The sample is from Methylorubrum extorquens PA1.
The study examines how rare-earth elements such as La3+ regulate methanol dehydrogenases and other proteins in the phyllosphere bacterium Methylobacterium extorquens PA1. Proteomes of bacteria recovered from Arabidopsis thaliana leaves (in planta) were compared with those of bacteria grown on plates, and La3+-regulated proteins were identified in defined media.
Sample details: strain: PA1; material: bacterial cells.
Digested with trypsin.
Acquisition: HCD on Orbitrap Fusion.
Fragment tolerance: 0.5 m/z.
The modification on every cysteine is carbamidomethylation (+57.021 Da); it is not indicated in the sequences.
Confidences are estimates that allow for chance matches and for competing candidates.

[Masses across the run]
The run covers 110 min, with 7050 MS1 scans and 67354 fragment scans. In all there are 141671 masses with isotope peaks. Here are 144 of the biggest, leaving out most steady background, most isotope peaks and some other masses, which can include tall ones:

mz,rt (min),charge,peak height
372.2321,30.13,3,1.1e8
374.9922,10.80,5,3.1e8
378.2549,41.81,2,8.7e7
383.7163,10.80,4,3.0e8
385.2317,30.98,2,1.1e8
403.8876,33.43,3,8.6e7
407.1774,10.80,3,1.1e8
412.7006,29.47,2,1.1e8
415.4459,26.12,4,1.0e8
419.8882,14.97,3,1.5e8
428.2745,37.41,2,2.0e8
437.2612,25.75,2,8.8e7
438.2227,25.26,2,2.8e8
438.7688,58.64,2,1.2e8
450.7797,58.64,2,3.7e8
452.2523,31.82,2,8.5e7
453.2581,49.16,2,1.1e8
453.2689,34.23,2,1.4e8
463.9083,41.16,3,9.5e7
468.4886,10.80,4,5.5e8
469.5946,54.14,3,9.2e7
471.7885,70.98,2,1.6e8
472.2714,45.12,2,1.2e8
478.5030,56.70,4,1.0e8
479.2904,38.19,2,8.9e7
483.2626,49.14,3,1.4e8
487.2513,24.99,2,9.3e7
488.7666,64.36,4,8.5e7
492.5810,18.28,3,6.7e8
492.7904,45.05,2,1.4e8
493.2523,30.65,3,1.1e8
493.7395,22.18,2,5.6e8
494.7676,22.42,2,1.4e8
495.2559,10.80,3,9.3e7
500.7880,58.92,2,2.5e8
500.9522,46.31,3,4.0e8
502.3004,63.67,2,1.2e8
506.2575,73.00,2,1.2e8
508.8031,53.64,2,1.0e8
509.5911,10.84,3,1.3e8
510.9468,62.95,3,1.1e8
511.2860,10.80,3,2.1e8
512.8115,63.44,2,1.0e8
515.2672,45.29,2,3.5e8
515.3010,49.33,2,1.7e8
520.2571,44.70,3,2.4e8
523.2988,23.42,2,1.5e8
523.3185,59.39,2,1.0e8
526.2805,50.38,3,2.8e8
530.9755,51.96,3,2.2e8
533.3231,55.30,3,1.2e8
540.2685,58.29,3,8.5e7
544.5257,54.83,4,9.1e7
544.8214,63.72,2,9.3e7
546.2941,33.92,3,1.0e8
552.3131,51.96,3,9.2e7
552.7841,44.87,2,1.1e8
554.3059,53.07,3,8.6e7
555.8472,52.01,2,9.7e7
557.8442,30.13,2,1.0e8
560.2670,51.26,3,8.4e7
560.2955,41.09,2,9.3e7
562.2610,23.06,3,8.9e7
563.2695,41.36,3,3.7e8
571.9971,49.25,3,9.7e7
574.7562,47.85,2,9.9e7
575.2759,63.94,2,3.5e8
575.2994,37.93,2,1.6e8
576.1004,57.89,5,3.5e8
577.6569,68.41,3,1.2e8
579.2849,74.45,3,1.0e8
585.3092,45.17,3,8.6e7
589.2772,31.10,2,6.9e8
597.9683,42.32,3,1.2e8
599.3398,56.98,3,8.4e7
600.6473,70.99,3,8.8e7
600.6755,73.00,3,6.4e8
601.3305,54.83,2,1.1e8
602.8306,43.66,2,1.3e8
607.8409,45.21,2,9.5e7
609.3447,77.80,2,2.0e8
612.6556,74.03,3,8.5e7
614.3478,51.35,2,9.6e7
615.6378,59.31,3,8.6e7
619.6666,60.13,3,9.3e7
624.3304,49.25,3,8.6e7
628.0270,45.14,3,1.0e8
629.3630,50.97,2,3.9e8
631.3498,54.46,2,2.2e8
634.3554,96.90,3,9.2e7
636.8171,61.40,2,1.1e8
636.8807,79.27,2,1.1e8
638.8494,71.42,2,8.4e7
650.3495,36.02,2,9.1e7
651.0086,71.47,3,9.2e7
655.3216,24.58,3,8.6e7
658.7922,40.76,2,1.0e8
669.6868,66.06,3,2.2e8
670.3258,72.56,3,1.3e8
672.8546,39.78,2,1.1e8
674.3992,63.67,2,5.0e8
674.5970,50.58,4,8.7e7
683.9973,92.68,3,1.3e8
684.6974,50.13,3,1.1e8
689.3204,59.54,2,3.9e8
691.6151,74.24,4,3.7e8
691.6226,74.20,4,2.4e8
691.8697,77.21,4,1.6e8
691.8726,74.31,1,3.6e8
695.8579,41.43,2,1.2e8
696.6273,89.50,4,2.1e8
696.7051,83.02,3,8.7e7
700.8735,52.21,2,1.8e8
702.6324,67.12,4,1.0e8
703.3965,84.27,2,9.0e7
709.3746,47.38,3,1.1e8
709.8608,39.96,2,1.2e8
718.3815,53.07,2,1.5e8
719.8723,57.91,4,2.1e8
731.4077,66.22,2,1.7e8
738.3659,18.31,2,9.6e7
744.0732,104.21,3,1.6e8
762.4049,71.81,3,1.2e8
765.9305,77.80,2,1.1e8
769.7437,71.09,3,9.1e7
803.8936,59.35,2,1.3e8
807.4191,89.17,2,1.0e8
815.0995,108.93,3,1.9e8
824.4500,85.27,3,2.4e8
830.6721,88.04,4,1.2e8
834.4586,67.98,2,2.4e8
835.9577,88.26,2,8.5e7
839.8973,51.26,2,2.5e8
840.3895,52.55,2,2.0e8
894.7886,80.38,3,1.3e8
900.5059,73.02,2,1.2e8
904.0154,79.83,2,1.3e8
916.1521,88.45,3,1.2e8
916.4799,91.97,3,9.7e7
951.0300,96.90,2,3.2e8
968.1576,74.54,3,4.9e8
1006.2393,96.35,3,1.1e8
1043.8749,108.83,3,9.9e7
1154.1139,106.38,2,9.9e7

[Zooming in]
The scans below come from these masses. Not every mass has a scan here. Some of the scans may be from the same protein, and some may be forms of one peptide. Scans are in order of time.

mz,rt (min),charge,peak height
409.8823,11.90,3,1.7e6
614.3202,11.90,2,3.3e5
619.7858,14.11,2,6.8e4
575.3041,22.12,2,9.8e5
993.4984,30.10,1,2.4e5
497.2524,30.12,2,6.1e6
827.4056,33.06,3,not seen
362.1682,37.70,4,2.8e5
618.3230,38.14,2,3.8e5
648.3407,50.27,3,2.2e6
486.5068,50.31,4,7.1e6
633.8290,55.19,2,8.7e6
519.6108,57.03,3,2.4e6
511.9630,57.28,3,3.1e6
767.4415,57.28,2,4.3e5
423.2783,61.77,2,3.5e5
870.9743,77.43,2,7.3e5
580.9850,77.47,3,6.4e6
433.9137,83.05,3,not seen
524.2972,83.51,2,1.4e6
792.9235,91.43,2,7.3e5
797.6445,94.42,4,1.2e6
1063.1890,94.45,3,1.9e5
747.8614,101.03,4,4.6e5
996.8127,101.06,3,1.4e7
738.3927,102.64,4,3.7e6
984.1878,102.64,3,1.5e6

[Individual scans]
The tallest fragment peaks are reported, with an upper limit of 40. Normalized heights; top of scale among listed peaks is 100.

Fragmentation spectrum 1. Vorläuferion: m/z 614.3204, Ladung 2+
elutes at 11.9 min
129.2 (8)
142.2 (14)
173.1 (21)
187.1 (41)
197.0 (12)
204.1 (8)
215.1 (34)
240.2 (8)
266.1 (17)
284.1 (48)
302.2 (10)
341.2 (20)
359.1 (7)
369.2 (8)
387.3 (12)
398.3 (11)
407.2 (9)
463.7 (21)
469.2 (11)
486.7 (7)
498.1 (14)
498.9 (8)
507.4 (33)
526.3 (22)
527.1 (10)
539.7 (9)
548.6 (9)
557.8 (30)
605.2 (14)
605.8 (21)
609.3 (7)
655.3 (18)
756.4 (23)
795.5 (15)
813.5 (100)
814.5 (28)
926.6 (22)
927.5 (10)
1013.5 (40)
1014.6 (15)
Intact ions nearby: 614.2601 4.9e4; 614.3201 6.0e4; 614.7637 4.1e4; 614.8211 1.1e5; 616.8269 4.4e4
Assignments:
204.1: y2
341.2: y3
469.2: y5
526.3: y6
655.3: y7
756.4: y8
813.5: y9
407.2: y9++
926.6: y10
463.7: y10++
1013.5: y11
507.4: y11++
557.8: y12++
215.1: b2
302.2: b3
197.0: b2-H2O
284.1: b3-H2O
187.1: a2
387.3: a4
398.3: b4-NH3 or y9-H2O++
605.2: precursor-H2O++
527.1: y6 M+1
814.5: y9 M+1
927.5: y10 M+1
1014.6: y11 M+1
Call: ITSIGTEGGAHGK
Assignment confidence: firm, 99%
Other contenders: none
Source protein: 3-hydroxydecanoyl-[acyl-carrier-protein] dehydratase (fabA, A0A1S1P7Z1, Methylorubrum extorquens)

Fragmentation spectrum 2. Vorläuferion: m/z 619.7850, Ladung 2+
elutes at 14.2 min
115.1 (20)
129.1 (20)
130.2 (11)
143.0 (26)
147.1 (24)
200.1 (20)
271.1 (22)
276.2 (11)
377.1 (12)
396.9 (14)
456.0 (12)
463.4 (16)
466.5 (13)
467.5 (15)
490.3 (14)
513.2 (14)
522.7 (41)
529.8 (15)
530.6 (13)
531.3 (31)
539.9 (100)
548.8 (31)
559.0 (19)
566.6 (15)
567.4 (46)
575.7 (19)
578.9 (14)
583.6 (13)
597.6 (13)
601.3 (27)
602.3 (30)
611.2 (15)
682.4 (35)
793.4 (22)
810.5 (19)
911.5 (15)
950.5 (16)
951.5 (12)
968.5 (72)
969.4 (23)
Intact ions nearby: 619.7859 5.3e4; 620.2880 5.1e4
Assignments:
147.1: y1
276.2: y2
567.4: y5
682.4: y6
810.5: y7
911.5: y8
968.5: y9
548.8: y10++
143.0: b2
271.1: b3
129.1: y1-H2O
396.9: y7-H2O++
950.5: y9-H2O
539.9: y10-H2O++
115.1: a2
969.4: y9 M+1
Call: AAQGTQDGSFEK
Assignment confidence: firm, 99%
Other contenders: none
Source protein: Uncharacterized protein (BK022_04905, A0A1S1PA94, Methylorubrum extorquens)

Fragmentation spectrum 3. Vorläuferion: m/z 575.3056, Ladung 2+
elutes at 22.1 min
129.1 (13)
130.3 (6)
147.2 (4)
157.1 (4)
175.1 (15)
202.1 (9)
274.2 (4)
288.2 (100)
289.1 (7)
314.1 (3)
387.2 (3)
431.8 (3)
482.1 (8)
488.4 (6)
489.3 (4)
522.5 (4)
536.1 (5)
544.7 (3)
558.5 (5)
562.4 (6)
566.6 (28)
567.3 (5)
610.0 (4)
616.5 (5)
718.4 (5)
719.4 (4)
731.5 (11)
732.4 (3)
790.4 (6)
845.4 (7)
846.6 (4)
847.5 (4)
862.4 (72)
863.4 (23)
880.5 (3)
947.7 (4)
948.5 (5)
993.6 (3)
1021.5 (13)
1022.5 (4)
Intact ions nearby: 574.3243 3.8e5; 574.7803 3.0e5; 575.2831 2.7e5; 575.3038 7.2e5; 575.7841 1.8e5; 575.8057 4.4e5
Assignments:
175.1: y1
288.2: y2
880.5: y7
993.6: y8
562.4: b4
862.4: b7
157.1: y1-H2O
845.4: b7-NH3
129.1: a1
566.6: precursor-H2O++
846.6: b7-NH3 M+1
863.4: b7 M+1
Call: RIYEANDLR
Assignment confidence: firm, 99%
Other contenders: none
Source protein: 3-hydroxydecanoyl-[acyl-carrier-protein] dehydratase (fabA, A0A1S1P7Z1, Methylorubrum extorquens)

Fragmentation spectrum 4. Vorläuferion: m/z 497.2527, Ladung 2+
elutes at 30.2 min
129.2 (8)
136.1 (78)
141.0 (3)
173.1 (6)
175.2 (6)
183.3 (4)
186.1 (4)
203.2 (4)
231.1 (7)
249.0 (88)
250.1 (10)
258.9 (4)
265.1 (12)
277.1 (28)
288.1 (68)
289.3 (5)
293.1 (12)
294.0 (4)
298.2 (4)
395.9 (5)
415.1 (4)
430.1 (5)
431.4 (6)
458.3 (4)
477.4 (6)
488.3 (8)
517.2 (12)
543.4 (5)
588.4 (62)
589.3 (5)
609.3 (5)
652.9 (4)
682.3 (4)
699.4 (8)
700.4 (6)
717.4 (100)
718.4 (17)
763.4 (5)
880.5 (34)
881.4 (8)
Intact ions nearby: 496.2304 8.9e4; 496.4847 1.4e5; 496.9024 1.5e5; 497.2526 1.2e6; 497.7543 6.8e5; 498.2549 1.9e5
Relative to scan 3, this peptide measures about 156.11 Da lighter. Recurring here: that scan's y1, y2 and y7.
Assignments:
175.2: y1
288.1: y2
517.2: y4
588.4: y5
717.4: y6
880.5: y7
277.1: b2
477.4: b4
699.4: y6-H2O
249.0: a2
488.3: precursor-H2O++
136.1: Imm-Y
589.3: y5 M+1
718.4: y6 M+1
881.4: y7 M+1
Call: IYEANDLR
Assignment confidence: firm, 99%
Other contenders: none
Source protein: 3-hydroxydecanoyl-[acyl-carrier-protein] dehydratase (fabA, A0A1S1P7Z1, Methylorubrum extorquens)

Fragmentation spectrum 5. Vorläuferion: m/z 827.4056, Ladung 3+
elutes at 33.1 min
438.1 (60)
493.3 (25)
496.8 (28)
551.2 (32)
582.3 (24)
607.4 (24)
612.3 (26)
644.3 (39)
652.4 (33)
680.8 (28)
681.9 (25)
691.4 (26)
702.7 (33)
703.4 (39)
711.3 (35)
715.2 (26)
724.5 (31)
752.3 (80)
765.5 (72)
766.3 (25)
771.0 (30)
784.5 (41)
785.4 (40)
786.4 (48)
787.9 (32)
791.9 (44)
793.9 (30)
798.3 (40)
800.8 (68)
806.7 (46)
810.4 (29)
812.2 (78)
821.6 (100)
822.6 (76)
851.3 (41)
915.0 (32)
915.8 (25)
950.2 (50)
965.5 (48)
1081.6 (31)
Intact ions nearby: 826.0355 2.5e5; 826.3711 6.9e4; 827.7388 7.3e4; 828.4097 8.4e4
Assignments: none
Call: unknown

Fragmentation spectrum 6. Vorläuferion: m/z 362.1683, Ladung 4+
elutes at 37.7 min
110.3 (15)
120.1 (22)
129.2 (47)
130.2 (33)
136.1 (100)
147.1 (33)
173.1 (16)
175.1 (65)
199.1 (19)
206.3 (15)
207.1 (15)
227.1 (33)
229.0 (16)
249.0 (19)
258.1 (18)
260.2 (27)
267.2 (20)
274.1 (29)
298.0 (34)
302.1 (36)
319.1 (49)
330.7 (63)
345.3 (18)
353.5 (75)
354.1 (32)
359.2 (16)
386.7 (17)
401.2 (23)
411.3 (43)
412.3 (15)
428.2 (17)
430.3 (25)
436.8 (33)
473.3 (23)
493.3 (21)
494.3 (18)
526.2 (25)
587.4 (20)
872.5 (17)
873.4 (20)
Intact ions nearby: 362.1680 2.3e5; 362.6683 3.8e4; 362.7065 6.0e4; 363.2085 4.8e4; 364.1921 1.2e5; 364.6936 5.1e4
Assignments: none
Call: not identified

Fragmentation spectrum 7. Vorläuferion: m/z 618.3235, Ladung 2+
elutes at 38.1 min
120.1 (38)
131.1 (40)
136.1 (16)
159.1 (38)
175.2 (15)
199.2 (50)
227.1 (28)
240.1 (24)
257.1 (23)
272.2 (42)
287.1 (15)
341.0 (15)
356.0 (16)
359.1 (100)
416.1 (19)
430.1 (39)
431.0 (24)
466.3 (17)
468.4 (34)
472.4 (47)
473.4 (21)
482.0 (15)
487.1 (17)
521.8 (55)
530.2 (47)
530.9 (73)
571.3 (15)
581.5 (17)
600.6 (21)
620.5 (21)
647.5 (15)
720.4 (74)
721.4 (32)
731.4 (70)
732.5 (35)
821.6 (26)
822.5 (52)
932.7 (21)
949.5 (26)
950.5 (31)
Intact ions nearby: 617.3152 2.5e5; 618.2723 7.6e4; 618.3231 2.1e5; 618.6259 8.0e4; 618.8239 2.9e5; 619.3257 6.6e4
Assignments:
175.2: y1
272.2: y2
359.1: y3
472.4: y4
720.4: y6
821.6: y7
949.5: y8
159.1: b2
287.1: b3
466.3: y8-H2O++
131.1: a2
120.1: Imm-F
721.4: y6 M+1
Call: SAQQTTFLSPR
Assignment confidence: firm, 99%
Other contenders: none
Source protein: Aerobic magnesium-protoporphyrin IX monomethyl ester [oxidative] cyclase (acsF, A0AAX3WH39, Methylorubrum extorquens)

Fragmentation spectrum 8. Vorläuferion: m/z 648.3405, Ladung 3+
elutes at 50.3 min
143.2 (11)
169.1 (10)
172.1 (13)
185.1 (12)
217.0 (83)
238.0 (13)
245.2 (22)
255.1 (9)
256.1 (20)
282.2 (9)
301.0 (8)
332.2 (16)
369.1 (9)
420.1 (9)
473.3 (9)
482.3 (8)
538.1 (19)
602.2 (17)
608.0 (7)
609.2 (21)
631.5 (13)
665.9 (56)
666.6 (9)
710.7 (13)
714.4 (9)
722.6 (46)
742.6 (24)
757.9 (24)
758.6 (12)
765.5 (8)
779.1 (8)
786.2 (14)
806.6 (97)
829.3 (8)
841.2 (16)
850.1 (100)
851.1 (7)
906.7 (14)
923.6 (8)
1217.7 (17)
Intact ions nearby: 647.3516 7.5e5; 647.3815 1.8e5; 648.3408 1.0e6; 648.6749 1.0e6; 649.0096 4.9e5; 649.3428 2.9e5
Assignments:
473.3: y4
602.2: y5
765.5: y6
1217.7: y10
609.2: y10++
665.9: y11++
722.6: y12++
757.9: y13++
806.6: y14++
538.1: y14+++
850.1: y15++
906.7: y16++
245.2: b2
332.2: b3
841.2: y15-H2O++
217.0: a2
482.3: b5-H2O or y12+++
Call: MLSPAILGEEHYEVARK
Assignment confidence: firm, 99%
Other contenders: none
Source protein: ATP synthase subunit beta (atpD, A0A1S1P256, Methylorubrum extorquens)

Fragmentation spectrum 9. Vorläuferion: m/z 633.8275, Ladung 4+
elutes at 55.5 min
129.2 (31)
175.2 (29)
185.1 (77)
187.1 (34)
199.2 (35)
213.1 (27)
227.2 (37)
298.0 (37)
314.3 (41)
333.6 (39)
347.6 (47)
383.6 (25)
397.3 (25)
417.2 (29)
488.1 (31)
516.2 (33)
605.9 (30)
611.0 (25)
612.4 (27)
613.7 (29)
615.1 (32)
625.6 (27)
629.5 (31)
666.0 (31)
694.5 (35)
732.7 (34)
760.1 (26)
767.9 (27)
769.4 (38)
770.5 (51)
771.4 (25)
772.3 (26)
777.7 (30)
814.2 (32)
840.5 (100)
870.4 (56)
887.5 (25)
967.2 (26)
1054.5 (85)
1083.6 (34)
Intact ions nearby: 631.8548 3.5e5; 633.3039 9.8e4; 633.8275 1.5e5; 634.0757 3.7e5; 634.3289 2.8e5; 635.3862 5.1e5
Assignments:
175.2: y1
417.2: y4
488.1: y5
887.5: y9
1083.6: y11
611.0: y12++
732.7: y14++
814.2: y15++
870.4: y16++
613.7: y17+++
187.1: b2
298.0: b5++
694.5: b6
347.6: b6++
397.3: b7++
767.9: b21+++
629.5: precursor-H2O++++
Call: EGRDHVVLYGWHPVSQALANAGR
Assignment confidence: firm, 99%
Other contenders: none
Source protein: 23S rRNA (Guanosine(2251)-2'-O)-methyltransferase RlmB (rlmB, A0AAX3WI13, Methylorubrum extorquens)

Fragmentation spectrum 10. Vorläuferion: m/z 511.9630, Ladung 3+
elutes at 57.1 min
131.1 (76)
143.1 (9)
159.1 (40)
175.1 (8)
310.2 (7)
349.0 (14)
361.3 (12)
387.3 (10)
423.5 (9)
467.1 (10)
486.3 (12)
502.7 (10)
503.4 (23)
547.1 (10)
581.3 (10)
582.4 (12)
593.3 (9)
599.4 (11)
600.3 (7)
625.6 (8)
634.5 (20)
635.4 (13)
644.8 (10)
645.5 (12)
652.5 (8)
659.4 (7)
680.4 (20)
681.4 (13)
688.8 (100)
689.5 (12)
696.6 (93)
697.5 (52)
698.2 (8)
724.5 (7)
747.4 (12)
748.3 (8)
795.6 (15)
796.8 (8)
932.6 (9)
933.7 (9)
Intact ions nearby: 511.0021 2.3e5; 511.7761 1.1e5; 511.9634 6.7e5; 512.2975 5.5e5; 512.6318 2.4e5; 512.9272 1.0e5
Assignments:
175.1: y1
387.3: y3
486.3: y4
599.4: y5
696.6: y6
795.6: y7
932.6: y8
467.1: y8++
644.8: y12++
688.8: y13++
159.1: b2
680.4: b14++
581.3: y5-H2O
582.4: y5-NH3
361.3: b8-H2O++
131.1: a2
697.5: y6 M+1
796.8: y7 M+1
Call: SASGGLEHVPLVIVR
Assignment confidence: firm, 99%
Other contenders: none
Source protein: 23S rRNA (Guanosine(2251)-2'-O)-methyltransferase RlmB (rlmB, A0AAX3WI13, Methylorubrum extorquens)

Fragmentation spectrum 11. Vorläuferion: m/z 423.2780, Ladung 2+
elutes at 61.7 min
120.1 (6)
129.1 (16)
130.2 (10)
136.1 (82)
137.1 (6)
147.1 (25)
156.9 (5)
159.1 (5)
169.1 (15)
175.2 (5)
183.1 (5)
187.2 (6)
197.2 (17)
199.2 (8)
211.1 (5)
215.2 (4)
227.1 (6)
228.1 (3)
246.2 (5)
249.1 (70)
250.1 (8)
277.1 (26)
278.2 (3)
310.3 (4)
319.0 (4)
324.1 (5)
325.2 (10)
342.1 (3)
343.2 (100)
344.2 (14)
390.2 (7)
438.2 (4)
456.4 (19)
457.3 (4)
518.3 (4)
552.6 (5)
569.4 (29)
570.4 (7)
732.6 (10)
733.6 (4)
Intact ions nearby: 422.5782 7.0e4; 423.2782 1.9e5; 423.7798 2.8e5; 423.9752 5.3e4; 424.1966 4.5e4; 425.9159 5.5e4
Assignments:
147.1: y1
246.2: y2
343.2: y3
456.4: y4
569.4: y5
732.6: y6
277.1: b2
390.2: b3
129.1: y1-H2O
325.2: y3-H2O
249.1: a2
136.1: Imm-Y
457.3: y4 M+1
570.4: y5 M+1
733.6: y6 M+1
Call: LYLLPVK
Assignment confidence: firm, 99%
Other contenders: none
Source protein: Aerobic magnesium-protoporphyrin IX monomethyl ester [oxidative] cyclase (acsF, A0AAX3WH39, Methylorubrum extorquens)

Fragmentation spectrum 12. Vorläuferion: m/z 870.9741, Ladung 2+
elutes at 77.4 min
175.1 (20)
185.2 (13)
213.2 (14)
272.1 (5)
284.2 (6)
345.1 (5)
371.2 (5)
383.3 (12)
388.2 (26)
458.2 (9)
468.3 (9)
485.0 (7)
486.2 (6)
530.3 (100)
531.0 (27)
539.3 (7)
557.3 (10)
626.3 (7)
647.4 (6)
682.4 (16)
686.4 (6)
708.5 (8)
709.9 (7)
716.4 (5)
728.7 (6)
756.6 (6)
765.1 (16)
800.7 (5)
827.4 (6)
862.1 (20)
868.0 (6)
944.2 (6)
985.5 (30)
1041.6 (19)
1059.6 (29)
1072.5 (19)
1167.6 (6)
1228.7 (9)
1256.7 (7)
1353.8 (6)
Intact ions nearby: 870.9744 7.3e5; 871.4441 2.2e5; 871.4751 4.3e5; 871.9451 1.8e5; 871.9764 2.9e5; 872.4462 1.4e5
Assignments:
175.1: y1
388.2: y3
1059.6: y9
530.3: y9++
708.5: y13++
765.1: y14++
213.2: b2
383.3: b4
682.4: b7
1167.6: b11
1353.8: b13
371.2: y3-NH3
486.2: y4-NH3
557.3: y5-NH3
686.4: y6-NH3
985.5: y8-NH3
185.2: a2
468.3: a5
539.3: a6
862.1: precursor-H2O++
Call: LVLGIADGWLEADGRR
Assignment confidence: good, 90%
Other contenders: none
Source protein: 3-hydroxydecanoyl-[acyl-carrier-protein] dehydratase (fabA, A0A1S1P7Z1, Methylorubrum extorquens)

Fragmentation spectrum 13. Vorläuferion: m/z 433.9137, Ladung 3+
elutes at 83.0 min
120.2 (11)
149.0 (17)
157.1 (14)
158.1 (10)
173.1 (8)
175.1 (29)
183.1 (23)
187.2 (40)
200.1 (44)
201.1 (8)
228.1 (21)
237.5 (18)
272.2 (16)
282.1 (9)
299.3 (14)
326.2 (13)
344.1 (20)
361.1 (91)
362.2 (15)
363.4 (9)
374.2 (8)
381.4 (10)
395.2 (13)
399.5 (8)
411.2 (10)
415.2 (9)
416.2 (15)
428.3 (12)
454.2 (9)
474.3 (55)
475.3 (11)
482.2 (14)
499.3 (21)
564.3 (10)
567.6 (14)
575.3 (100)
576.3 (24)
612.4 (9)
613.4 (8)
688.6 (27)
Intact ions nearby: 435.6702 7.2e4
Assignments:
175.1: y1
361.1: y3
474.3: y4
575.3: y5
688.6: y6
228.1: b2
299.3: b3
428.3: b4
499.3: b5
612.4: b6
363.4: b7++
157.1: y1-H2O
282.1: b3-NH3
411.2: b4-NH3
482.2: b5-NH3
200.1: a2
362.2: y3 M+1
475.3: y4 M+1
576.3: y5 M+1
Call: NLAEALITLGER
Assignment confidence: firm, 99%
Other contenders: none
Source protein: 23S rRNA (Guanosine(2251)-2'-O)-methyltransferase RlmB (rlmB, A0AAX3WI13, Methylorubrum extorquens)

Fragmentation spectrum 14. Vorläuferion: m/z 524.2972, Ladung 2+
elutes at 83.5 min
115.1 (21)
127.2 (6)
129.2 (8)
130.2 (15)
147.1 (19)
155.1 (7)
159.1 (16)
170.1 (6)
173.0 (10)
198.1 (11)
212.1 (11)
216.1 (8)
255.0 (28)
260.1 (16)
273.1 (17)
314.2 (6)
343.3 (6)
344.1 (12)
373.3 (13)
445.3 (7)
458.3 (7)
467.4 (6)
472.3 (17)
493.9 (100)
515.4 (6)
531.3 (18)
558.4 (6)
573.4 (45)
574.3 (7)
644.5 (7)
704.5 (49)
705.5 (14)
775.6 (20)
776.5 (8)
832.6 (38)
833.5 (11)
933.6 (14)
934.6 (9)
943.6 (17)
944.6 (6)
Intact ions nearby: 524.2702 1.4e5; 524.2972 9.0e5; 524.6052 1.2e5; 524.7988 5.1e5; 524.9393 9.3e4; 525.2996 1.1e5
Assignments: none
Call: none found

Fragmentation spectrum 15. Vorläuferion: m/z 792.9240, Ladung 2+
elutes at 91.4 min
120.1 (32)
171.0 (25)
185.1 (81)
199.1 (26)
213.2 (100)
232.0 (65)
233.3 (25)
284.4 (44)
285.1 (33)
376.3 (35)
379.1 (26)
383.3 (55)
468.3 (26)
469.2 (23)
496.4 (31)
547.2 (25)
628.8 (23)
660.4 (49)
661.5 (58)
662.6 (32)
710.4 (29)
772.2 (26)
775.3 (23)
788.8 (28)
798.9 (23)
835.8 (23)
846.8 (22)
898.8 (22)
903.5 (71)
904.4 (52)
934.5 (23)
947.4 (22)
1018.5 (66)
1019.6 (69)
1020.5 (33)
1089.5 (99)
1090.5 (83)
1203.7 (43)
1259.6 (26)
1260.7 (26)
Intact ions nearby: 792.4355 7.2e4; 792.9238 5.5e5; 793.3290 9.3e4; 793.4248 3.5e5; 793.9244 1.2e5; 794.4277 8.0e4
Against scan 12, the neutral mass is about 156.10 Da lighter. The peaks in common include that scan's b2 and b4. Moved by the same mass: that scan's y3 to 232.0 (y2 here), y9 to 903.5 (y8 here).
Assignments:
232.0: y2
547.2: y5
660.4: y6
903.5: y8
1018.5: y9
1089.5: y10
1259.6: y12
213.2: b2
383.3: b4
496.4: b5
185.1: a2
468.3: a5
904.4: y8 M+1
1090.5: y10 M+1
1260.7: y12 M+1
Call: LVLGIADGWLEADGR
Assignment confidence: firm, 99%
Other contenders: none
Source protein: 3-hydroxydecanoyl-[acyl-carrier-protein] dehydratase (fabA, A0A1S1P7Z1, Methylorubrum extorquens)

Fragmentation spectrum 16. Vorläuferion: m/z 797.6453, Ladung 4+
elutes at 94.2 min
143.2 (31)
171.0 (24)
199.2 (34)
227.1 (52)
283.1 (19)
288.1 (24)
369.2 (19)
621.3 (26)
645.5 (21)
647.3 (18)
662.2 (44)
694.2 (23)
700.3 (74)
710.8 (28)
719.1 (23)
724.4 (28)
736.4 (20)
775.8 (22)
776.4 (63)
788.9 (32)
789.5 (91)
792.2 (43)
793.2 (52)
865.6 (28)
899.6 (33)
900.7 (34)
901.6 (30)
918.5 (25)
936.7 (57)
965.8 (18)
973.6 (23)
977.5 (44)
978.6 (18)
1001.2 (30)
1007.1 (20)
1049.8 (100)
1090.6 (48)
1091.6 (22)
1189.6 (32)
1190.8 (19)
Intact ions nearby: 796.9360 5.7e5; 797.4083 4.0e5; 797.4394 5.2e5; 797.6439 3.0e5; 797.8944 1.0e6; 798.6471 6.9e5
Assignments:
789.5: y7
918.5: y8
1189.6: y11
792.2: y14++
865.6: y15++
900.7: y16++
936.7: y17++
1001.2: y18++
1049.8: y19++
700.3: y19+++
776.4: y21+++
973.6: y26+++
171.0: b2
977.5: b9
1090.6: b10
143.2: a2
694.2: b13++ or y19-H2O+++
793.2: precursor-H2O++++
978.6: b9 M+1
1091.6: b10 M+1
1190.8: y11 M+1
Call: GLVEGKYDDLPEAAFYMVGTIEDAQEKAK
Assignment confidence: firm, 99%
Other contenders: none
Source protein: ATP synthase subunit beta (atpD, A0A1S1P256, Methylorubrum extorquens)

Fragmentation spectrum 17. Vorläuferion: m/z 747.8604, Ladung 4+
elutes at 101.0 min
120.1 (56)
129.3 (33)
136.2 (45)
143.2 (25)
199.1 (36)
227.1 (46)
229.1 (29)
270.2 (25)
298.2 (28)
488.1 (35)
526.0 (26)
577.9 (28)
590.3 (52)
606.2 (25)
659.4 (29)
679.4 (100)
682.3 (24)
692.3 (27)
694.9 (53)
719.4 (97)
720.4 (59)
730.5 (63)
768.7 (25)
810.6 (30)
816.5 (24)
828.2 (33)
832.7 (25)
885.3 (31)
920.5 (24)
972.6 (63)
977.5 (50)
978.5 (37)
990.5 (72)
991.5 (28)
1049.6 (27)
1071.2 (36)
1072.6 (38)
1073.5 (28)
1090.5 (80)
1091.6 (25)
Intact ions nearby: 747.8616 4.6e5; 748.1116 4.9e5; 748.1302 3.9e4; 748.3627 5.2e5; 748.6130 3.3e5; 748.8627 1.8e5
Against scan 16, this peptide measures about 199.14 Da lighter. The peaks in common include that scan's b9 and b10. Moved by the same mass, divided by the ion's charge: scan 16's y7 to 590.3 (y5 here), y8 to 719.4 (y6 here), y11 to 990.5 (y9 here), y14++ to 692.3 (y12++ here).
Assignments:
590.3: y5
719.4: y6
990.5: y9
692.3: y12++
270.2: b3
977.5: b9
1090.5: b10
885.3: b16++
143.2: a2
1072.6: b10-H2O or y10-NH3
120.1: Imm-F
136.2: Imm-Y
720.4: y6 M+1
978.5: b9 M+1
991.5: y9 M+1
1091.6: b10 M+1
Call: GLVEGKYDDLPEAAFYMVGTIEDAQEK
Assignment confidence: good, 90%
Other contenders: none
Source protein: ATP synthase subunit beta (atpD, A0A1S1P256, Methylorubrum extorquens)

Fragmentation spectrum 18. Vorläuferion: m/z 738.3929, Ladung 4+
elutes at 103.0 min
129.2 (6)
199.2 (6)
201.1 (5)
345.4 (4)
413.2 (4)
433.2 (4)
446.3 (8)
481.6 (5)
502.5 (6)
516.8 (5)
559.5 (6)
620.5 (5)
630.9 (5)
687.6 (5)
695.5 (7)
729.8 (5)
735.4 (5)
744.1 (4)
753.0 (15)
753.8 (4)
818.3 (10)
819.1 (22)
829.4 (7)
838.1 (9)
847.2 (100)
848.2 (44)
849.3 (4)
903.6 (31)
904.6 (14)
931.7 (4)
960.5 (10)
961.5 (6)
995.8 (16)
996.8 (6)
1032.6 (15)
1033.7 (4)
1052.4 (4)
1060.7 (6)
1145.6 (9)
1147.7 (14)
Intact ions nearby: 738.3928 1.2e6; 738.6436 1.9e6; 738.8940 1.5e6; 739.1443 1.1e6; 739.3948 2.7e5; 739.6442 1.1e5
Assignments:
345.4: y3
446.3: y4
687.6: y6
931.7: y8
1060.7: y9
1147.7: y10
630.9: y11++
695.5: y12++
753.0: y13++
502.5: y13+++
818.3: y14++
847.2: y15++
903.6: y16++
995.8: y18++
1052.4: y19++
620.5: b5
735.4: b6
481.6: b8++
1032.6: b9
516.8: b9++
1145.6: b10
838.1: y15-H2O++
1033.7: b9 M+1
Call: YKSLQDIIAILGMDELSEEDKLTVAR
Assignment confidence: firm, 99%
Other contenders: none
Source protein: ATP synthase subunit beta (atpD, A0A1S1P256, Methylorubrum extorquens)

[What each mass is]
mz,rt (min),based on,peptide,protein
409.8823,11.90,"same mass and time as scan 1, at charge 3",ITSIGTEGGAHGK,fabA
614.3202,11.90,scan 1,ITSIGTEGGAHGK,fabA
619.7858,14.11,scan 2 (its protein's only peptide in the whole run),AAQGTQDGSFEK,Uncharacterized protein (A0A1S1PA94) (rests on one peptide)
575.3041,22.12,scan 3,RIYEANDLR,fabA
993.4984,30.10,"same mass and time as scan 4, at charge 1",IYEANDLR,fabA
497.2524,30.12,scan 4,IYEANDLR,fabA
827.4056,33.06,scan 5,no label,-
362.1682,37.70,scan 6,no label,-
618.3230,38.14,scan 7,SAQQTTFLSPR,acsF
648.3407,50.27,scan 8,MLSPAILGEEHYEVARK,atpD
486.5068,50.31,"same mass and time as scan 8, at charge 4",MLSPAILGEEHYEVARK,atpD
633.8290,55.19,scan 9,EGRDHVVLYGWHPVSQALANAGR,rlmB
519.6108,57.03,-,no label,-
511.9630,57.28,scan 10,SASGGLEHVPLVIVR,rlmB
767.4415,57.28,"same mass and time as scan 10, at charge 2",SASGGLEHVPLVIVR,rlmB
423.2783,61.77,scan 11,LYLLPVK,acsF
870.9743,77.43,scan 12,LVLGIADGWLEADGRR,fabA
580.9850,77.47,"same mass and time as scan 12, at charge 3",LVLGIADGWLEADGRR,fabA
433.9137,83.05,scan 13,NLAEALITLGER,rlmB
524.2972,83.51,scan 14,no label,-
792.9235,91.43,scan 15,LVLGIADGWLEADGR,fabA
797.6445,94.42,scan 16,GLVEGKYDDLPEAAFYMVGTIEDAQEKAK,atpD
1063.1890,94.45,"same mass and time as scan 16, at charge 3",GLVEGKYDDLPEAAFYMVGTIEDAQEKAK,atpD
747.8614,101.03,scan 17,GLVEGKYDDLPEAAFYMVGTIEDAQEK,atpD
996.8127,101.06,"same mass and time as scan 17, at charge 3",GLVEGKYDDLPEAAFYMVGTIEDAQEK,atpD
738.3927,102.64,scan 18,YKSLQDIIAILGMDELSEEDKLTVAR,atpD
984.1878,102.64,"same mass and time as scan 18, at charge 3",YKSLQDIIAILGMDELSEEDKLTVAR,atpD

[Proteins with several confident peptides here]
- Scans 1, 3, 4, 12 and 15: 5 peptides of 3-hydroxydecanoyl-[acyl-carrier-protein] dehydratase (fabA, A0A1S1P7Z1, Methylorubrum extorquens). These scans cover residues 51-63 and 150-173 of its 179 residues.
- Scans 7 and 11: 2 peptides of Aerobic magnesium-protoporphyrin IX monomethyl ester [oxidative] cyclase (acsF, A0AAX3WH39, Methylorubrum extorquens). These scans cover residues 26-36 and 344-350 of its 364 residues.
- Scans 8, 16, 17 and 18: 4 peptides of ATP synthase subunit beta (atpD, A0A1S1P256, Methylorubrum extorquens). These scans cover residues 366-382, 390-415 and 452-480 of its 485 residues.
- Scans 9, 10 and 13: 3 peptides of 23S rRNA (Guanosine(2251)-2'-O)-methyltransferase RlmB (rlmB, A0AAX3WI13, Methylorubrum extorquens). These scans cover residues 29-51 and 163-189 of its 268 residues.